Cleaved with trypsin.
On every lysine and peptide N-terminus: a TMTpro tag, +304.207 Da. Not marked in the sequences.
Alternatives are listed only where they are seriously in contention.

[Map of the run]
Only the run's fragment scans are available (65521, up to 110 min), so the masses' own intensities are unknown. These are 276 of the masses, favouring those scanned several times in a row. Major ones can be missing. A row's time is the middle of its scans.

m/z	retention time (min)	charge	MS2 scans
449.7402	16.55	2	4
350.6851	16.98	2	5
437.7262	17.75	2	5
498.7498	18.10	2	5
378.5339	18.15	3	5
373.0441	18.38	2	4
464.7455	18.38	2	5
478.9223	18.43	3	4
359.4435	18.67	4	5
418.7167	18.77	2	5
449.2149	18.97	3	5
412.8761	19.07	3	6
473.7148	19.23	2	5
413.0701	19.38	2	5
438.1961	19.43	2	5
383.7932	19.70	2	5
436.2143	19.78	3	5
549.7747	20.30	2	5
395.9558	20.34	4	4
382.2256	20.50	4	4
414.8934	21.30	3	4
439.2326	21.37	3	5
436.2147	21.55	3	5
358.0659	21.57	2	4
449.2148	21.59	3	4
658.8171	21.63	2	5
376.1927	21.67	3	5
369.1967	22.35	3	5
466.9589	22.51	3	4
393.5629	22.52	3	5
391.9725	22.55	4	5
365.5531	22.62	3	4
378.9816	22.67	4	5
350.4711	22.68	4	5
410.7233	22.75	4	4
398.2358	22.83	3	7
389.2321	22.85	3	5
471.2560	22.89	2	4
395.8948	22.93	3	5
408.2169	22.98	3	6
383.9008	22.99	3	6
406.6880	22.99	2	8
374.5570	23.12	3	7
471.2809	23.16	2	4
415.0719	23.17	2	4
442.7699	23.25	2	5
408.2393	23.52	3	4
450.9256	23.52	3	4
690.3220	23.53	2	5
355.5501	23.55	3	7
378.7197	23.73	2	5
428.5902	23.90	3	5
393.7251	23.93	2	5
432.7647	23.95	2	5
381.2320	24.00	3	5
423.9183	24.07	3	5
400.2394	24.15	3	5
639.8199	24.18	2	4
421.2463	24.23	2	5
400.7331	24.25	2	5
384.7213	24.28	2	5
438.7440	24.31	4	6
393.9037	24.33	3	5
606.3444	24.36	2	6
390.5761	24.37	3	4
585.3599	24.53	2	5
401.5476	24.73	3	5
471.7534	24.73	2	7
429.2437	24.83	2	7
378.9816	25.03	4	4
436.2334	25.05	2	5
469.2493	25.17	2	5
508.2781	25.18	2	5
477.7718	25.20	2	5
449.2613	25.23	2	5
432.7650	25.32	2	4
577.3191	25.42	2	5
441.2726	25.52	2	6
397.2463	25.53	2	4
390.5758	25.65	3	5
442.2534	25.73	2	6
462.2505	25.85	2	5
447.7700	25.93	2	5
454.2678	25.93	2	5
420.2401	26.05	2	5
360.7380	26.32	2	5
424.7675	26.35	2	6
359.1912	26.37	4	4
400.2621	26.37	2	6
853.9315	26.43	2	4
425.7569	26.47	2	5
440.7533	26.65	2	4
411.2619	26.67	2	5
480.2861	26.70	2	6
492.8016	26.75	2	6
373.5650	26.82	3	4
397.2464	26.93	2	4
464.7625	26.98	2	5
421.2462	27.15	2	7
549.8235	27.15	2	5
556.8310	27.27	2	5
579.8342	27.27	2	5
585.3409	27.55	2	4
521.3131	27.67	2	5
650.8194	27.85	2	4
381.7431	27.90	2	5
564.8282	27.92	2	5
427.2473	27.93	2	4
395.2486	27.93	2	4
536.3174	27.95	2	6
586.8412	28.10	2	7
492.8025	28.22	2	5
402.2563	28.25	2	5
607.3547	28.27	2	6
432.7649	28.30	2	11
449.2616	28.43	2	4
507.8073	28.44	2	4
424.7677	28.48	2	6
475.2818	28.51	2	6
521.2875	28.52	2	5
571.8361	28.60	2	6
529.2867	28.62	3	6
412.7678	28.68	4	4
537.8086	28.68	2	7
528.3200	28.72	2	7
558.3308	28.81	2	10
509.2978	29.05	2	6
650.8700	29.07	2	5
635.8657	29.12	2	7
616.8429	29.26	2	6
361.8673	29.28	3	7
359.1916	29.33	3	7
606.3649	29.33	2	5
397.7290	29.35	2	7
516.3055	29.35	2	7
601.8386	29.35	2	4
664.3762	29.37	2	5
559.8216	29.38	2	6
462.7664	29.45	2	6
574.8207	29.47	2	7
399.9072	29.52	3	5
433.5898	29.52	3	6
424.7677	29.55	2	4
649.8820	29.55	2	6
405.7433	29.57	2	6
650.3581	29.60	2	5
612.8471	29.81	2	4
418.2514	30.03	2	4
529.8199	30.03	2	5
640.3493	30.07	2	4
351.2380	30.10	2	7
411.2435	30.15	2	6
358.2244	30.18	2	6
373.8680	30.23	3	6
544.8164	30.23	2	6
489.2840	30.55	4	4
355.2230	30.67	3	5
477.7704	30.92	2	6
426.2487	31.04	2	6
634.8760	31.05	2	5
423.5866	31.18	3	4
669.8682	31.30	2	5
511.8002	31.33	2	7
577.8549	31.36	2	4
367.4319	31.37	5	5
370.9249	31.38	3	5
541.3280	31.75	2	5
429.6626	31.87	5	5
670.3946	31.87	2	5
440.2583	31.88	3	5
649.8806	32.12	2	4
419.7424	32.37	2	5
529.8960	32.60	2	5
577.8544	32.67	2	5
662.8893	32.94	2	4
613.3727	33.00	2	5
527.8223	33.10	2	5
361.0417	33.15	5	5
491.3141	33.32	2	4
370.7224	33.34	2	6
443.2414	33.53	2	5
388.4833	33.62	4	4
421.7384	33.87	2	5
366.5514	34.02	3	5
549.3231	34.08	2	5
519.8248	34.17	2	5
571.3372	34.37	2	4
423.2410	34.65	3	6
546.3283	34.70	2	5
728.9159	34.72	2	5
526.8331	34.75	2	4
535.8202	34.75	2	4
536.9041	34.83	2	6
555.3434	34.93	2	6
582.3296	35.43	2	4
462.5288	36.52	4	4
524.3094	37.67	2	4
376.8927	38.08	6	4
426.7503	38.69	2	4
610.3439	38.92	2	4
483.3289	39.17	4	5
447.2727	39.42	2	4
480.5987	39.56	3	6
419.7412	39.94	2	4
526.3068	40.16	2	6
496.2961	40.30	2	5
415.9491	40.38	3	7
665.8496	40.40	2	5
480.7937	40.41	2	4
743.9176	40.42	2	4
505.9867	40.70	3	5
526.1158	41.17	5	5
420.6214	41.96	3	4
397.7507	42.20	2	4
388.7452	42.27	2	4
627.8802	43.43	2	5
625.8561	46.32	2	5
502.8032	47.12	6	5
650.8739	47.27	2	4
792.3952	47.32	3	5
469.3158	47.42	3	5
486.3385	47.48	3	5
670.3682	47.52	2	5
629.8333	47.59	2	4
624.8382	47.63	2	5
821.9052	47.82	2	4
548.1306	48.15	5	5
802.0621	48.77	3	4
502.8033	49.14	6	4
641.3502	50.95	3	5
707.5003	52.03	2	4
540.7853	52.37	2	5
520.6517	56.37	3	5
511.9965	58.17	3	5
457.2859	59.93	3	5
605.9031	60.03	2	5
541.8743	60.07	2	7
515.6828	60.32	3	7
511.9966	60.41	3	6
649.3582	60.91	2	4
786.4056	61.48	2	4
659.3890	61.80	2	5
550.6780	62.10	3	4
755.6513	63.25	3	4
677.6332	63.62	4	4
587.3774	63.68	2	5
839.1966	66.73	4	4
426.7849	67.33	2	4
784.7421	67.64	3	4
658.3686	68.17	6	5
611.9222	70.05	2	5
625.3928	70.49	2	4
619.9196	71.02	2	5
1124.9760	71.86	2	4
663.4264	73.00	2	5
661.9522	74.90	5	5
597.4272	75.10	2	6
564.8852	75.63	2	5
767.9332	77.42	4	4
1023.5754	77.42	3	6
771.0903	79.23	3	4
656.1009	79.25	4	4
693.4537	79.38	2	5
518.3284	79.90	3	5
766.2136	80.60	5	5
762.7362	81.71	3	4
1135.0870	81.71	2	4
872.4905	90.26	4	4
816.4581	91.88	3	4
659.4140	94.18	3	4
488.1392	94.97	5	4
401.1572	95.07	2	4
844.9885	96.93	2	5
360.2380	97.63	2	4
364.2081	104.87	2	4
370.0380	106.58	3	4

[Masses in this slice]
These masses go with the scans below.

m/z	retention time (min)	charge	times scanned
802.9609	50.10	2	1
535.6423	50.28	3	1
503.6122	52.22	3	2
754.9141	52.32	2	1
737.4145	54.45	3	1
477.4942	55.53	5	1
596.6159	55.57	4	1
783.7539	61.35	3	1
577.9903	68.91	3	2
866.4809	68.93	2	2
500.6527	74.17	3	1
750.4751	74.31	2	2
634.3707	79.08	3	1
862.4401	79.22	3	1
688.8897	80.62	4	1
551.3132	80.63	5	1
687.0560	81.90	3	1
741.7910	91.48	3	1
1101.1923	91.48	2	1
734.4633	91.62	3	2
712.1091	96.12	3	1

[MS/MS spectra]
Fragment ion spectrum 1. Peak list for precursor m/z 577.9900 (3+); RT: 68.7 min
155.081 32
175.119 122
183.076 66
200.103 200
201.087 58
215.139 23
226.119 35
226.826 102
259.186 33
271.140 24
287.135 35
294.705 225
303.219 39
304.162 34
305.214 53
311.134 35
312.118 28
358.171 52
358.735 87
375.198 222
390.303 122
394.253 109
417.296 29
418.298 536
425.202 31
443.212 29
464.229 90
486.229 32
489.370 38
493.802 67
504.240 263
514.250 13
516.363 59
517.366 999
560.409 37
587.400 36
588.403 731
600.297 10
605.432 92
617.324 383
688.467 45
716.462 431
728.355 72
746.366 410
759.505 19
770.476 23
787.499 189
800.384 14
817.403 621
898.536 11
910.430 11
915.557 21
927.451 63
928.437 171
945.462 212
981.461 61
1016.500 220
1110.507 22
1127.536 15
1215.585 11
Sequence: IVAQAQAEIEAER (prob. 0.99)
Ions assigned:
- 517.366: b2
- 588.403: b3
- 817.403: y7
- 418.298: b1
- 716.462: b4
- 746.366: y6
- 617.324: y5
- 504.240: y4
- 375.198: y3
- 1016.500: y9
- 945.462: y8
- 200.103: internal-AQ
- 787.499: b5
- 928.437: y8-NH3
- 175.119: y1
- 390.303: a1
- 464.229: y8-H2O^2
- 728.355: y6-H2O
- 183.076: internal-AE-H2O
- 927.451: y8-H2O
- 201.087: internal-AE
- 305.214: intact tag
- 358.171: y3-NH3
- 688.467: a4
- 489.370: a2
- 560.409: a3
- 287.135: y2-NH3
- 304.162: y2
- 486.229: y4-H2O
- 443.212: internal-AEIE
- 271.140: internal-AQA
- 770.476: b5-NH3
- 915.557: b6
- 759.505: a5
- 1127.536: y10-NH3
- 800.384: y7-NH3
- 1215.585: y11
- 898.536: b6-NH3
- 600.297: y5-NH3

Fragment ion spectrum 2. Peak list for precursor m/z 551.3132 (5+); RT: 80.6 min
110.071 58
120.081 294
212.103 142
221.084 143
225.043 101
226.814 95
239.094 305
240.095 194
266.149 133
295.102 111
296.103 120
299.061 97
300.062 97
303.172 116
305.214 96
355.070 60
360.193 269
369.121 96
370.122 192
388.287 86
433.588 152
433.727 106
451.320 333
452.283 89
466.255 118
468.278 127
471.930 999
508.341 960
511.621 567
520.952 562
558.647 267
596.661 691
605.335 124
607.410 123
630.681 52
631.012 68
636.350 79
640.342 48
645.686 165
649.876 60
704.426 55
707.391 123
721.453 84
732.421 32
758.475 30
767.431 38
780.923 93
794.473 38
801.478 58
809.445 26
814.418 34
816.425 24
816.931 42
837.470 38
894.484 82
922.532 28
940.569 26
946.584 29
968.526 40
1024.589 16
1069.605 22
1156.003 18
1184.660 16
Sequence: YHNFKDFINFPNVGK (prob. 0.99)
Ions assigned:
- 471.930: b6^3
- 508.341: y2
- 596.661: b9^3
- 520.952: b7^3
- 451.320: y1
- 120.081: imm. F
- 360.193: b3^2
- 558.647: b8^3
- 645.686: b10^3
- 433.588: b5^3
- 212.103: internal-PN
- 468.278: b1
- 605.335: b2
- 607.410: y3
- 707.391: b6^2
- 303.172: b2^2
- 433.727: b4^2
- 305.214: intact tag
- 780.923: b7^2
- 721.453: y4
- 894.484: b9^2
- 649.876: b5^2
- 801.478: y5-NH3
- 110.071: imm. H
- 704.426: y4-NH3
- 837.470: b8^2
- 809.445: internal-NFKD

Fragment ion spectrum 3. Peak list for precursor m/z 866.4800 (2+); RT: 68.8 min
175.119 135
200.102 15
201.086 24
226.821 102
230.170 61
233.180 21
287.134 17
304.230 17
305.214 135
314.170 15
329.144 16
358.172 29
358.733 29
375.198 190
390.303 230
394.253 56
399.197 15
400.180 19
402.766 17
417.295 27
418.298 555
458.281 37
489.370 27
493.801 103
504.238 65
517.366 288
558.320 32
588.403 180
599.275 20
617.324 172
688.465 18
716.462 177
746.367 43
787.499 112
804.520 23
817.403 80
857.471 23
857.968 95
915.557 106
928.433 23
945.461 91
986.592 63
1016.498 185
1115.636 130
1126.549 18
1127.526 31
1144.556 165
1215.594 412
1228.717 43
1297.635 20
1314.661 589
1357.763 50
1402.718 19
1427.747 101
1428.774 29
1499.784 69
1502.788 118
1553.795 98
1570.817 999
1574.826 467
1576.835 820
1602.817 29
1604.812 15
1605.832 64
The same neutral mass as scan 1, at another charge and at about the same time. The peaks in common include scan 1's y3, y4, y5, y6, y7, y8, y9 and y11.
Sequence: IVAQAQAEIEAER (prob. 0.99)
Ions assigned:
- 1314.661: y12
- 418.298: b1
- 1215.594: y11
- 517.366: b2
- 390.303: a1
- 375.198: y3
- 1016.498: y9
- 588.403: b3
- 716.462: b4
- 617.324: y5
- 1144.556: y10
- 175.119: y1
- 305.214: intact tag
- 1115.636: b8
- 787.499: b5
- 915.557: b6
- 857.968: parent-NH3^2
- 945.461: y8
- 817.403: y7
- 504.238: y4
- 986.592: b7
- 1357.763: b10
- 1228.717: b9
- 746.367: y6
- 1127.526: y10-NH3
- 358.172: y3-NH3
- 489.370: a2
- 201.086: internal-AE
- 857.471: parent-H2O^2
- 928.433: y8-NH3
- 1297.635: y12-NH3
- 400.180: internal-AQAE
- 688.465: a4
- 1126.549: y10-H2O
- 287.134: y2-NH3
- 329.144: internal-QAE
- 314.170: internal-AEI
- 200.102: internal-AQ
- 399.197: internal-AQAQ

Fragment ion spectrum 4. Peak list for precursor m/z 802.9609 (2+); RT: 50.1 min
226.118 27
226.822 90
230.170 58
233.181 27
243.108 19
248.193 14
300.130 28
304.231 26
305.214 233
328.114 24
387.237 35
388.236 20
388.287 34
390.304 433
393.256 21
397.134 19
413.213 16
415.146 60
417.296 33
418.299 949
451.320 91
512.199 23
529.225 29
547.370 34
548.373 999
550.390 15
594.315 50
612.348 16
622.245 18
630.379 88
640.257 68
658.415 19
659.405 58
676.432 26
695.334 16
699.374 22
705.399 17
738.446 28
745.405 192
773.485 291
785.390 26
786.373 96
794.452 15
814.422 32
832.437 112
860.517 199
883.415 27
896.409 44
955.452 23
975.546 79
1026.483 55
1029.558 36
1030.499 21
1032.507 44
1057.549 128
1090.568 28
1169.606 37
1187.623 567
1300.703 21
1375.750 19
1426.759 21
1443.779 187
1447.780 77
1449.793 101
Sequence: IPDDSPQPK (prob. 0.99)
Ions assigned:
- 548.373: y2
- 418.299: b1
- 1187.623: y8
- 390.304: a1
- 773.485: y4
- 305.214: intact tag
- 860.517: y5
- 745.405: b4
- 1057.549: b7
- 832.437: b5
- 451.320: y1
- 630.379: b3
- 975.546: y6
- 640.257: internal-PDDSPQ
- 415.146: internal-PDDS
- 659.405: y3-NH3
- 594.315: y8^2
- 1169.606: y8-H2O
- 1029.558: a7
- 814.422: b5-H2O
- 1090.568: y7
- 226.118: internal-PQ
- 676.432: y3
- 328.114: internal-PDD
- 512.199: internal-PDDSP
- 794.452: parent-NH3^2

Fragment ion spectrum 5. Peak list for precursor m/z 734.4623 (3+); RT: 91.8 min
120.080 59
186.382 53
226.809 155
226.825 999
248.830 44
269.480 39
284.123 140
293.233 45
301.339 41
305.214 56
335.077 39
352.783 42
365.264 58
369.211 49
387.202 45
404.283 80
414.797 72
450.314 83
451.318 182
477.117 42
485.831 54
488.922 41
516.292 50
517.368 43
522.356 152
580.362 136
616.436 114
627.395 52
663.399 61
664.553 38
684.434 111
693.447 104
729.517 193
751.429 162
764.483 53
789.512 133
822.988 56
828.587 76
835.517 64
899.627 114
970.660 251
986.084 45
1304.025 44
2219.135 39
Sequence: VLVLVAAPEGIAALEK (prob. 0.99)
Ions assigned:
- 970.660: b7
- 729.517: b4
- 451.318: y1
- 284.123: internal-PEG
- 580.362: y2
- 616.436: b3
- 899.627: b6
- 693.447: y3
- 404.283: b1
- 828.587: b5
- 835.517: y5
- 305.214: intact tag
- 764.483: y4
- 517.368: b2

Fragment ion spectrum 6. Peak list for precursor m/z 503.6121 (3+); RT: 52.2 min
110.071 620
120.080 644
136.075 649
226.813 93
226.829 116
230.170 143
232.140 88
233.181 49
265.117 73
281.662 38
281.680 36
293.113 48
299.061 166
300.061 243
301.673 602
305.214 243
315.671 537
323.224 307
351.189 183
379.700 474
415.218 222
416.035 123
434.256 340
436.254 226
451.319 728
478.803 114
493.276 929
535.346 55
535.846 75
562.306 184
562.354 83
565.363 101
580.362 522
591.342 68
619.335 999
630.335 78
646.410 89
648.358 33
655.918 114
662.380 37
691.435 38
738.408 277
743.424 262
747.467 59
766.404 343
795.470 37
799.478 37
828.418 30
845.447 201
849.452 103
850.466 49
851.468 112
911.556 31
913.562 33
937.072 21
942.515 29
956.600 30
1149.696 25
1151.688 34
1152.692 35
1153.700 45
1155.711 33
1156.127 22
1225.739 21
Sequence: EQGFYEK (prob. 0.99)
Ions assigned:
- 619.335: b3
- 451.319: y1
- 136.075: imm. Y
- 120.080: imm. F
- 580.362: y2
- 766.404: b4
- 434.256: b1
- 738.408: a4
- 743.424: y3
- 305.214: intact tag
- 562.354: y2-H2O
- 591.342: a3
- 281.680: y2-H2O^2

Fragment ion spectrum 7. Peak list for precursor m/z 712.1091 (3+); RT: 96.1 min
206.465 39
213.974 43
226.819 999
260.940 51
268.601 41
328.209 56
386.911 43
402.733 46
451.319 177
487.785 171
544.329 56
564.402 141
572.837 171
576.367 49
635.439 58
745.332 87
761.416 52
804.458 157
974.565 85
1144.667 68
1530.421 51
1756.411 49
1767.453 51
Sequence: IGTPMIGLGLLEAIK (prob. 0.99)
Ions assigned:
- 451.319: y1
- 804.458: b5
- 564.402: y2
- 974.565: b7
- 1144.667: b9
- 635.439: y3
- 576.367: b3

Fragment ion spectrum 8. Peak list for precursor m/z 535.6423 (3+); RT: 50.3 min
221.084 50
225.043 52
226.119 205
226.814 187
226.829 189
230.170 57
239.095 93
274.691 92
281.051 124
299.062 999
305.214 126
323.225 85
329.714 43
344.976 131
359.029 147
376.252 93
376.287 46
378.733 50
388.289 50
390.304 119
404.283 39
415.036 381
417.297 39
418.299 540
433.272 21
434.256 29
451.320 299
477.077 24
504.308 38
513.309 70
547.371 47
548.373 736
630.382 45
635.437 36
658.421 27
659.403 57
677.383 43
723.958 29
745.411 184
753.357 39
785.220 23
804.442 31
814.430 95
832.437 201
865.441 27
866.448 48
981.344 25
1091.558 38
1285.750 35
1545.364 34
Same neutral mass as scan 4, in a different charge state and at about the same time. Recurring here: scan 4's b1, b3, b4, b5, y1 and y2.
Sequence: IPDDSPQPK (prob. 0.99)
Ions assigned:
- 548.373: y2
- 418.299: b1
- 451.320: y1
- 832.437: b5
- 745.411: b4
- 305.214: intact tag
- 390.304: a1
- 814.430: b5-H2O
- 274.691: y2^2
- 659.403: y3-NH3
- 378.733: y4-NH3^2
- 630.382: b3
- 804.442: a5
- 658.421: y3-H2O

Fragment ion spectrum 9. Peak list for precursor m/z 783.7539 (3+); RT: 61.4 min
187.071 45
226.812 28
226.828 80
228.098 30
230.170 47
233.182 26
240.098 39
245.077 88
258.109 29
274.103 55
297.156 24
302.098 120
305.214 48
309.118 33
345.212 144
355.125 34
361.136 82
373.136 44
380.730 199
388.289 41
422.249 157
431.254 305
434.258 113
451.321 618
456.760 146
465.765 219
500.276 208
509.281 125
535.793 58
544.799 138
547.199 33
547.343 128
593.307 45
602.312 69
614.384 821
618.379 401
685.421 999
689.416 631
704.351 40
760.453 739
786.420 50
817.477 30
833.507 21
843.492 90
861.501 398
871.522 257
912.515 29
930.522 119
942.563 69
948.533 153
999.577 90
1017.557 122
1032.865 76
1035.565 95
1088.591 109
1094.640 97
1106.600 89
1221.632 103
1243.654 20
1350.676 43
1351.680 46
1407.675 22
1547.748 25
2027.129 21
Sequence: ELAAATSSADEGASVAYK (prob. 0.99)
Ions assigned:
- 685.421: y3
- 614.384: y2
- 760.453: b5
- 689.416: b4
- 451.321: y1
- 618.379: b3
- 861.501: b6
- 871.522: y5
- 948.533: b7
- 547.343: b2
- 1017.557: b8-H2O
- 302.098: internal-DEG
- 930.522: b7-H2O
- 434.258: b1
- 1088.591: b9-H2O
- 1221.632: b10
- 1035.565: b8
- 999.577: y7
- 843.492: b6-H2O
- 1106.600: b9
- 245.077: internal-DE
- 361.136: internal-SSAD
- 942.563: y6
- 274.103: internal-SAD
- 305.214: intact tag
- 1351.680: b11 iso1
- 187.071: internal-AD
- 373.136: internal-ADEG
- 1350.676: b11
- 240.098: internal-EGA-H2O
- 258.109: internal-EGA
- 1547.748: b14-H2O
- 833.507: a6
- 1243.654: y9

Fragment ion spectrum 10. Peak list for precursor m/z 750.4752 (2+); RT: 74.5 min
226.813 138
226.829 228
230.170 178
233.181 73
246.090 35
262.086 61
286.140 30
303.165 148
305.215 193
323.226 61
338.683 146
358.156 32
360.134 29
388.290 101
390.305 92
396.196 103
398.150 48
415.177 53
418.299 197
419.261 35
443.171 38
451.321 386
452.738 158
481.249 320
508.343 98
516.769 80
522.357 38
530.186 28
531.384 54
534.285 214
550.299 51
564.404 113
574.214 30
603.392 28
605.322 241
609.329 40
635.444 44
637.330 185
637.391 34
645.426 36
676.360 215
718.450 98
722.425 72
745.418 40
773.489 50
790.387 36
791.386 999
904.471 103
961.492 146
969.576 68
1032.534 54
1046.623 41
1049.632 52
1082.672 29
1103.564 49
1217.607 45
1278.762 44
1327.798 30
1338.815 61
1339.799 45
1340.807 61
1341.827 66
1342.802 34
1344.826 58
Sequence: LINQYLK (prob. 0.95)
Ions assigned:
- 451.321: y1
- 418.299: b1
- 305.215: intact tag
- 564.404: y2
- 390.305: a1
- 969.576: y5
- 531.384: b2
- 1049.632: b6
- 773.489: b4
- 645.426: b3

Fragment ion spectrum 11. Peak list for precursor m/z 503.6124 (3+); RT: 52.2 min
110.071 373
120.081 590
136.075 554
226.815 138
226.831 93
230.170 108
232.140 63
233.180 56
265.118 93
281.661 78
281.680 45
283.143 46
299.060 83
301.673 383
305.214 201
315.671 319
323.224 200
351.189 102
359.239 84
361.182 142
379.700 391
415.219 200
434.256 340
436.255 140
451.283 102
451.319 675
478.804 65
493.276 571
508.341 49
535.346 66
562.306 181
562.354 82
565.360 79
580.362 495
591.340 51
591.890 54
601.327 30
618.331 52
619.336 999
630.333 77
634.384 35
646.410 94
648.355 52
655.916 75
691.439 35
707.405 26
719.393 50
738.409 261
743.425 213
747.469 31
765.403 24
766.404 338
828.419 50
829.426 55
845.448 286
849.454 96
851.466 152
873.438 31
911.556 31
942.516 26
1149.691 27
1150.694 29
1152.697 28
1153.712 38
The same precursor as scan 6 and at about the same time. Shared peaks include that scan's b1, b3, b4, y1, y2 and y3.
Sequence: EQGFYEK (prob. 0.99)
Ions assigned:
- 619.336: b3
- 451.319: y1
- 120.081: imm. F
- 136.075: imm. Y
- 580.362: y2
- 434.256: b1
- 766.404: b4
- 738.409: a4
- 743.425: y3
- 305.214: intact tag
- 562.354: y2-H2O
- 591.340: a3
- 281.680: y2-H2O^2
- 601.327: b3-H2O

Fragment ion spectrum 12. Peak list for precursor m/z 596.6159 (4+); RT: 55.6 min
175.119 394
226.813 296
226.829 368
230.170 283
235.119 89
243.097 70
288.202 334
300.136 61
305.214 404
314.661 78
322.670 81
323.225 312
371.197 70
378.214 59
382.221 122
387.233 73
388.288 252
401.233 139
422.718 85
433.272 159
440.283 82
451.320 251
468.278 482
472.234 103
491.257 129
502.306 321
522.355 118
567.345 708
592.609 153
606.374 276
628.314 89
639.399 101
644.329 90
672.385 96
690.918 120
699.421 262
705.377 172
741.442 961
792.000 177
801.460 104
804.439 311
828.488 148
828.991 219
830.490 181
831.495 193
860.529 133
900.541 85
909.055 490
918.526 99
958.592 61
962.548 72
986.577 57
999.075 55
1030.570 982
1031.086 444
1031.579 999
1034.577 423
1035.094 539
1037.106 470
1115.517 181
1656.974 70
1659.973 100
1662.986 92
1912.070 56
Sequence: YVPHFKPGKELR (prob. 0.99)
Ions assigned:
- 567.345: b2
- 909.055: y10^2
- 468.278: b1
- 305.214: intact tag
- 175.119: y1
- 288.202: y2
- 606.374: y10^3
- 699.421: b10^3
- 792.000: y8^2
- 401.233: b4^2
- 860.529: y9^2
- 690.918: b6^2
- 801.460: b4
- 639.399: y11^3
- 900.541: y10-NH3^2
- 440.283: a1
- 958.592: y11^2

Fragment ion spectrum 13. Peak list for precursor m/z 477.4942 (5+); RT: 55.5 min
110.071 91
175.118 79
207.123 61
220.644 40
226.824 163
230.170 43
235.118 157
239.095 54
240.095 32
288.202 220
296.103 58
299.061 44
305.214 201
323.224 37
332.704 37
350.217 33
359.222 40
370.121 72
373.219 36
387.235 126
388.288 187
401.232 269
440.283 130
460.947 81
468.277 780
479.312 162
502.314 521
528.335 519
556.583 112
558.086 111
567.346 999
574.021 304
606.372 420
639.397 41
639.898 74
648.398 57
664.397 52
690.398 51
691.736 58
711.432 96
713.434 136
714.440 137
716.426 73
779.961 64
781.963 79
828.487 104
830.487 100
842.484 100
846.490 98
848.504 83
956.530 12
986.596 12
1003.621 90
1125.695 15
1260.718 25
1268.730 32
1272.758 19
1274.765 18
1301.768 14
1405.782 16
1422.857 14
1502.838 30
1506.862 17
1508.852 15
The same neutral mass as scan 12, in a different charge state and at about the same time. Shared peaks include that scan's b1, b2, b4^2, y1, y2, y10^3 and y11^3.
Sequence: YVPHFKPGKELR (prob. 0.99)
Ions assigned:
- 567.346: b2
- 468.277: b1
- 502.314: y6^2
- 528.335: y8^3
- 606.372: y10^3
- 574.021: y9^3
- 401.232: b4^2
- 288.202: y2
- 305.214: intact tag
- 479.312: y7^3
- 235.118: internal-PH
- 440.283: a1
- 110.071: imm. H
- 1003.621: y6
- 460.947: b6^3
- 175.118: y1
- 716.426: internal-PGKE
- 207.123: internal-PH-CO
- 664.397: b3
- 639.397: y11^3
- 986.596: y6-NH3

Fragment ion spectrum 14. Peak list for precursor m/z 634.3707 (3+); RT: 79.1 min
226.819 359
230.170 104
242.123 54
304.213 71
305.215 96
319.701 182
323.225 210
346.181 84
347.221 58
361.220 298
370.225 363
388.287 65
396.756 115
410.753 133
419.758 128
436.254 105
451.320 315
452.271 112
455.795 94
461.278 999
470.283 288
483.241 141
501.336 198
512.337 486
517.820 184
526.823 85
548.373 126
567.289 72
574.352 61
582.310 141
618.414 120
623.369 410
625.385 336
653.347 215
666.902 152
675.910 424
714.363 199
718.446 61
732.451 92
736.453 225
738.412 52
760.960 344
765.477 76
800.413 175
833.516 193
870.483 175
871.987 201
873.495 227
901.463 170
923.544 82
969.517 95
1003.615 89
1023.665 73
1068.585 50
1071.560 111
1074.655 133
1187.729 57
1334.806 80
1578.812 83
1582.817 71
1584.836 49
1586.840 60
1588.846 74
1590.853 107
Sequence: MMFLAAVPEKR (prob. 0.90)
Ions assigned:
- 736.453: y3
- 714.363: b3
- 833.516: y4
- 1074.655: y7
- 436.254: b1
- 305.215: intact tag
- 969.517: b6
- 1003.615: y6
- 1334.806: y9
- 567.289: b2
- 304.213: y2^2
- 718.446: y3-H2O
- 1187.729: y8
- 1068.585: b7

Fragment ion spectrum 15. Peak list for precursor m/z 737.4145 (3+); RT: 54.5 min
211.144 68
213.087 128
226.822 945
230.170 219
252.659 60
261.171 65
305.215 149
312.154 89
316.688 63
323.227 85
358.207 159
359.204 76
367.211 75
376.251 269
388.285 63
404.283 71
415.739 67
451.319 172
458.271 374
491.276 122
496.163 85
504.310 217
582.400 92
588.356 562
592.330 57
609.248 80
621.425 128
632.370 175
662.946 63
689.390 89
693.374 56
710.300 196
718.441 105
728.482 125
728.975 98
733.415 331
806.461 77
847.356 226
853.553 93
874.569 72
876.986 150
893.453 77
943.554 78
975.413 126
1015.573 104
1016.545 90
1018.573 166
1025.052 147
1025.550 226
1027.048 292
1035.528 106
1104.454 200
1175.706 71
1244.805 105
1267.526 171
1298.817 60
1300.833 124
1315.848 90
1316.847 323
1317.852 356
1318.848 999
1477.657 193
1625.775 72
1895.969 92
Sequence: ADTTLNN[Deamidated]GLKDVPSR (prob. 0.95)
Ions assigned:
- 588.356: y8^2
- 458.271: y4
- 376.251: b1
- 1018.573: b14^2
- 876.986: b11^2
- 305.215: intact tag
- 491.276: b2
- 1035.528: b7
- 806.461: b5
- 359.204: y3
- 1175.706: y8
- 592.330: b3
- 693.374: b4

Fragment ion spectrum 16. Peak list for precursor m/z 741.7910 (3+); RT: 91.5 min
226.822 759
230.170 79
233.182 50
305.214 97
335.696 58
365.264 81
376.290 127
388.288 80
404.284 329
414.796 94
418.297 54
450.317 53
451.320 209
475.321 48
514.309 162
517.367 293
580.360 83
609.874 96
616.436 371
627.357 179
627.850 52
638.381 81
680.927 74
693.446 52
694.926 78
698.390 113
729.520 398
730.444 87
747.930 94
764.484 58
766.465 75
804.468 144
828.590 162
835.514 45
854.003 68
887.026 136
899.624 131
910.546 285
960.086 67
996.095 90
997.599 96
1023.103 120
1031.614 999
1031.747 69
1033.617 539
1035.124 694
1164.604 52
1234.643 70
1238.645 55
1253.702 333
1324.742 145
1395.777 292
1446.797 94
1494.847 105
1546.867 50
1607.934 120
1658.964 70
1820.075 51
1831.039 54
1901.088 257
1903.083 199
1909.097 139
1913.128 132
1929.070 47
Compared with scan 5, the neutral mass is about 21.99 Da heavier. The peaks in common include scan 5's b4, b5, b6, y1, y2, y3, y4 and y5.
Sequence: VLVLVAAPEGIAALEK with a sodium ion in place of a proton (+21.982 Da); the site is not settled (prob. 0.90)
Ions assigned:
- 729.520: b4
- 616.436: b3
- 1253.702: y9
- 404.284: b1
- 517.367: b2
- 1395.777: y11
- 910.546: y15^2
- 451.320: y1
- 627.357: y9^2
- 828.590: b5
- 1324.742: y10
- 804.468: y13^2
- 899.624: b6
- 376.290: a1
- 1607.934: y13
- 698.390: y11^2
- 1494.847: y12
- 305.214: intact tag
- 747.930: y12^2
- 580.360: y2
- 854.003: y14^2
- 764.484: y4
- 693.446: y3
- 1820.075: y15
- 835.514: y5

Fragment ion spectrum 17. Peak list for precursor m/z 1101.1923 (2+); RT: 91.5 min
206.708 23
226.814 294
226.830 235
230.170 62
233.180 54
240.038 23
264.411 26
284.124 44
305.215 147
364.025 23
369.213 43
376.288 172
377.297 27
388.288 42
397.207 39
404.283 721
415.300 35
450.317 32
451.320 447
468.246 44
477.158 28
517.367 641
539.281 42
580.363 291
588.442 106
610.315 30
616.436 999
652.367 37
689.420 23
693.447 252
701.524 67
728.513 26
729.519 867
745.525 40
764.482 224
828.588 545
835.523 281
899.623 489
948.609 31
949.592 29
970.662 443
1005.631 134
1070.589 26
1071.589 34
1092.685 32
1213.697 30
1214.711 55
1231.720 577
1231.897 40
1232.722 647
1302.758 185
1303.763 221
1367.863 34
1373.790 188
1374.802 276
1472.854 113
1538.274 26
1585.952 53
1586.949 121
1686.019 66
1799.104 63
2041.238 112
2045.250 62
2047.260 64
Same neutral mass as scan 5, at another charge and at about the same time. Recurring here: that scan's b5, b6, b7, y1, y2, y3, y4 and y5.
Sequence: VLVLVAAPEGIAALEK (prob. 0.99)
Ions assigned:
- 616.436: b3
- 729.519: b4
- 404.283: b1
- 1232.722: y9 iso1
- 517.367: b2
- 1231.720: y9
- 828.588: b5
- 899.623: b6
- 451.320: y1
- 970.662: b7
- 580.363: y2
- 835.523: y5
- 1374.802: y11 iso1
- 693.447: y3
- 764.482: y4
- 1303.763: y10 iso1
- 1373.790: y11
- 1302.758: y10
- 376.288: a1
- 305.215: intact tag
- 1005.631: y7
- 1472.854: y12
- 588.442: a3
- 701.524: a4
- 1585.952: y13
- 468.246: internal-PEGIA
- 284.124: internal-PEG
- 539.281: internal-PEGIAA
- 397.207: internal-PEGI
- 1092.685: parent-NH3^2
- 948.609: y6

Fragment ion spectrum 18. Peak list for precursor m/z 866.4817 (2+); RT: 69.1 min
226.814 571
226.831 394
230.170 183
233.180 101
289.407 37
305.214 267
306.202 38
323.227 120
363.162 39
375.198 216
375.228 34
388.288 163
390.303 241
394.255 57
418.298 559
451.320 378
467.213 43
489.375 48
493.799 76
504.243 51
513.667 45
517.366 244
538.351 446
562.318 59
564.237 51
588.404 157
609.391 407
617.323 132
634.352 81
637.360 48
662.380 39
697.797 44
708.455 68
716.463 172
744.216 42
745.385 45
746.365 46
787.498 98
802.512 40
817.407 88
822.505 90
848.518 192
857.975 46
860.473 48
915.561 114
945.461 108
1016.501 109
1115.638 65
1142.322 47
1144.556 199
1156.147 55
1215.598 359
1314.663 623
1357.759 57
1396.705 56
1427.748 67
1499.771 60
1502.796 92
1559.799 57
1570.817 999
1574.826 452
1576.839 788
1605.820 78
Same neutral mass as scan 1, in a different charge state and at about the same time. The peaks in common include that scan's y3, y4, y5, y6, y7, y8, y9 and y11.
Sequence: IVAQAQAEIEAER (prob. 0.99)
Ions assigned:
- 1314.663: y12
- 418.298: b1
- 1215.598: y11
- 305.214: intact tag
- 517.366: b2
- 390.303: a1
- 375.198: y3
- 1144.556: y10
- 716.463: b4
- 588.404: b3
- 617.323: y5
- 915.561: b6
- 1016.501: y9
- 945.461: y8
- 787.498: b5
- 817.407: y7
- 1115.638: b8
- 1357.759: b10
- 504.243: y4
- 489.375: a2
- 746.365: y6
- 857.975: parent-NH3^2

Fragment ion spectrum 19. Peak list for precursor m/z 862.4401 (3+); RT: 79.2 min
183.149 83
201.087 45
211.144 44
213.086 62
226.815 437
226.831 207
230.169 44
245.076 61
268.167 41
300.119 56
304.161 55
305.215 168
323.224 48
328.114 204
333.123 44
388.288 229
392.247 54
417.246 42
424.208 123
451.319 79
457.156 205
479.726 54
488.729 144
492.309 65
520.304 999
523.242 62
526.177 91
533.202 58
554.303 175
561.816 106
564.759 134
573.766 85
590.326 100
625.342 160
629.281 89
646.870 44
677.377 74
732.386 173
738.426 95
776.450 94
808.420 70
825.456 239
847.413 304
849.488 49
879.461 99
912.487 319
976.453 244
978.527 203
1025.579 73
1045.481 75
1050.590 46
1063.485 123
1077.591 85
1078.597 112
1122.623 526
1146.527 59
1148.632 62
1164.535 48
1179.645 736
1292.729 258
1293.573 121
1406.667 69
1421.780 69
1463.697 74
Sequence: SGAPDDESTELGPLSSLAHLER (prob. 0.99)
Ions assigned:
- 520.304: b3
- 1179.645: y11
- 1122.623: y10
- 912.487: y8
- 847.413: b6
- 1292.729: y12
- 976.453: b7
- 825.456: y7
- 457.156: internal-PDDE
- 328.114: internal-PDD
- 554.303: y4
- 732.386: b5
- 305.215: intact tag
- 625.342: y5
- 1063.485: b8
- 1293.573: b10
- 561.816: y10^2
- 590.326: y11^2
- 738.426: y6
- 183.149: internal-PL-CO
- 1045.481: b8-H2O
- 1463.697: b12
- 1025.579: y9
- 1406.667: b11
- 1421.780: y13
- 492.309: a3
- 213.086: internal-PD
- 245.076: internal-DE
- 1146.527: b9-H2O
- 304.161: y2
- 392.247: b1
- 1164.535: b9
- 646.870: y12^2
- 211.144: internal-PL
- 417.246: y3
- 268.167: internal-LGP

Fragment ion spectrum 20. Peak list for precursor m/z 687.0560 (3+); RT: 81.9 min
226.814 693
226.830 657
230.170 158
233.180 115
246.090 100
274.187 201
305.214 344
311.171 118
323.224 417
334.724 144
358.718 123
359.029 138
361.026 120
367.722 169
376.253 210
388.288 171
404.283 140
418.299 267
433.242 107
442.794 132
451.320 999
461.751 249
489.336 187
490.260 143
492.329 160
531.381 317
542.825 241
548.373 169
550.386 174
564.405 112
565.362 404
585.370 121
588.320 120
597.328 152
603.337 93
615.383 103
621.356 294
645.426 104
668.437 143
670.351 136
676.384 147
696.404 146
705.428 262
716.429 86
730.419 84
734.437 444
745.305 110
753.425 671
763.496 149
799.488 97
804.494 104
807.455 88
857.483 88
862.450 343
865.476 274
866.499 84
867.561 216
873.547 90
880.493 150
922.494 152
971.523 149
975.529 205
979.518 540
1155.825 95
Sequence: SGATIMGGLTLGMNK (prob. 0.99)
Ions assigned:
- 451.320: y1
- 753.425: y4
- 979.518: b8
- 734.437: b5
- 565.362: y2
- 305.214: intact tag
- 621.356: b4
- 865.476: b6
- 922.494: b7
- 696.404: y3
- 246.090: internal-MGG
- 603.337: b4-H2O
- 716.429: b5-H2O
Probable co-eluting peptide: EIEEGLINNQILDVR/3 at m/z 687.05, with y2 274.187, y5 615.383, b3 676.384, y7 857.483, b5 862.450, y8 971.523, b6 975.529

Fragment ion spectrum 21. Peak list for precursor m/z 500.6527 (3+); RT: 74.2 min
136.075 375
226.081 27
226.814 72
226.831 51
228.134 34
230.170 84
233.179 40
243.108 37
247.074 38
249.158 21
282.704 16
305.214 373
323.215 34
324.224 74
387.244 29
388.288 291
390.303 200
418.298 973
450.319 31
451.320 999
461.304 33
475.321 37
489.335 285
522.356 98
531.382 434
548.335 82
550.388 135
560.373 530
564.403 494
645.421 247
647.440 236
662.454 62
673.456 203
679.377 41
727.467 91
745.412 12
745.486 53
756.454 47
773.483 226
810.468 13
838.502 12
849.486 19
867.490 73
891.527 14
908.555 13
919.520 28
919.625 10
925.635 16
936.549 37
The same neutral mass as scan 10, at another charge and at about the same time. The peaks in common include scan 10's b1, b2, b3, b4, y1 and y2.
Sequence: LINQYLK (prob. 0.99)
Ions assigned:
- 451.320: y1
- 418.298: b1
- 564.403: y2
- 531.382: b2
- 136.075: imm. Y
- 305.214: intact tag
- 645.421: b3
- 773.483: b4
- 390.303: a1
- 727.467: y3
- 745.486: a4
- 756.454: b4-NH3
- 936.549: b5
- 243.108: internal-NQ
- 228.134: internal-IN
- 919.520: b5-NH3
- 282.704: y2^2
- 908.555: a5
- 838.502: y4-NH3

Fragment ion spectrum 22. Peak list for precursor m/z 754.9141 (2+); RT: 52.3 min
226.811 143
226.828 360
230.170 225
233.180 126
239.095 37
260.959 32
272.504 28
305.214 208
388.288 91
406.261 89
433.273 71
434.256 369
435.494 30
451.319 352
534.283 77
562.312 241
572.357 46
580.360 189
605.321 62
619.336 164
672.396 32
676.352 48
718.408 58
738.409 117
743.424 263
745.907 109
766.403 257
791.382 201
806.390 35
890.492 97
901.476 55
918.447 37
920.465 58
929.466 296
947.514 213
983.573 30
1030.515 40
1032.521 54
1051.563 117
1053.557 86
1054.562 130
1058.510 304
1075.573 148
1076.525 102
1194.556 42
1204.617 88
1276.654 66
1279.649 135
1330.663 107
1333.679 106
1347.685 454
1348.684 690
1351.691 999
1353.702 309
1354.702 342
Same neutral mass as scan 6, at another charge and at about the same time. Shared peaks include scan 6's b1, b3, b4, y1, y2 and y3.
Sequence: EQGFYEK (prob. 0.99)
Ions assigned:
- 434.256: b1
- 451.319: y1
- 1058.510: b6
- 929.466: b5
- 743.424: y3
- 766.403: b4
- 562.312: b2
- 947.514: y5
- 305.214: intact tag
- 580.360: y2
- 619.336: b3
- 1075.573: y6
- 738.409: a4
- 745.907: parent-H2O^2
- 890.492: y4
- 406.261: a1
- 901.476: a5
- 1030.515: a6

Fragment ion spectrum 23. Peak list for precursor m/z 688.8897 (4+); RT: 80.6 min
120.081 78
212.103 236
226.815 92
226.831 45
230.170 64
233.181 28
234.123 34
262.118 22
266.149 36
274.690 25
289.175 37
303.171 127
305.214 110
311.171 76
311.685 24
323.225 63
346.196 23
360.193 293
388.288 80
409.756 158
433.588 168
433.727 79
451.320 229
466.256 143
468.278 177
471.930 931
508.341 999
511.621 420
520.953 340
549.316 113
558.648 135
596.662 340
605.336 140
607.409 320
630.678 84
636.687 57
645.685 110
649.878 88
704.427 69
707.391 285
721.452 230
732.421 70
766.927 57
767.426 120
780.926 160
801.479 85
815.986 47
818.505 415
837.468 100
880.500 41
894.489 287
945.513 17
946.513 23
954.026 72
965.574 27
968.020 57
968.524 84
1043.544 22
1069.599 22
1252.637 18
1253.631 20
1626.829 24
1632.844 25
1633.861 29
Same neutral mass as scan 2, in a different charge state and at about the same time. Recurring here: that scan's b8^3, b9^2, b9^3, b10^3, y1, y2, y3 and y4.
Sequence: YHNFKDFINFPNVGK (prob. 0.99)
Ions assigned:
- 508.341: y2
- 471.930: b6^3
- 818.505: y5
- 520.953: b7^3
- 596.662: b9^3
- 607.409: y3
- 360.193: b3^2
- 894.489: b9^2
- 707.391: b6^2
- 212.103: internal-PN
- 721.452: y4
- 451.320: y1
- 468.278: b1
- 433.588: b5^3
- 780.926: b7^2
- 409.756: y5^2
- 605.336: b2
- 558.648: b8^3
- 303.171: b2^2
- 645.685: b10^3
- 305.214: intact tag
- 837.468: b8^2
- 649.878: b5^2
- 801.479: y5-NH3
- 968.524: b10^2 iso1
- 433.727: b4^2
- 120.081: imm. F
- 311.171: internal-PNV
- 704.427: y4-NH3
- 968.020: b10^2
- 234.123: internal-NF-CO
- 965.574: y6
- 262.118: internal-NF

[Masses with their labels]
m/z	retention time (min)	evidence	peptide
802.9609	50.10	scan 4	IPDDSPQPK
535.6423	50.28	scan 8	IPDDSPQPK
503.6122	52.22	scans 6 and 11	EQGFYEK
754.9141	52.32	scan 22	EQGFYEK
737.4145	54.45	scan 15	ADTTLNN[Deamidated]GLKDVPSR
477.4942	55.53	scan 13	YVPHFKPGKELR
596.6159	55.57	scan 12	YVPHFKPGKELR
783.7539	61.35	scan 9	ELAAATSSADEGASVAYK
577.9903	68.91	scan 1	IVAQAQAEIEAER
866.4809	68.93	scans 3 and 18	IVAQAQAEIEAER
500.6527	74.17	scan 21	LINQYLK
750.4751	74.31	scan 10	LINQYLK
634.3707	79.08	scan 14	MMFLAAVPEKR
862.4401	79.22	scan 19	SGAPDDESTELGPLSSLAHLER
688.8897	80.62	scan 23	YHNFKDFINFPNVGK
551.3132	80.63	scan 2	YHNFKDFINFPNVGK
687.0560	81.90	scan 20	SGATIMGGLTLGMNK
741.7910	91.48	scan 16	VLVLVAAPEGIAALEK and a sodium ion in place of a proton (+21.982 Da), position not fixed by the fragments
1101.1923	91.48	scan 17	VLVLVAAPEGIAALEK
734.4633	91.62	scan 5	VLVLVAAPEGIAALEK
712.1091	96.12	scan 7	IGTPMIGLGLLEAIK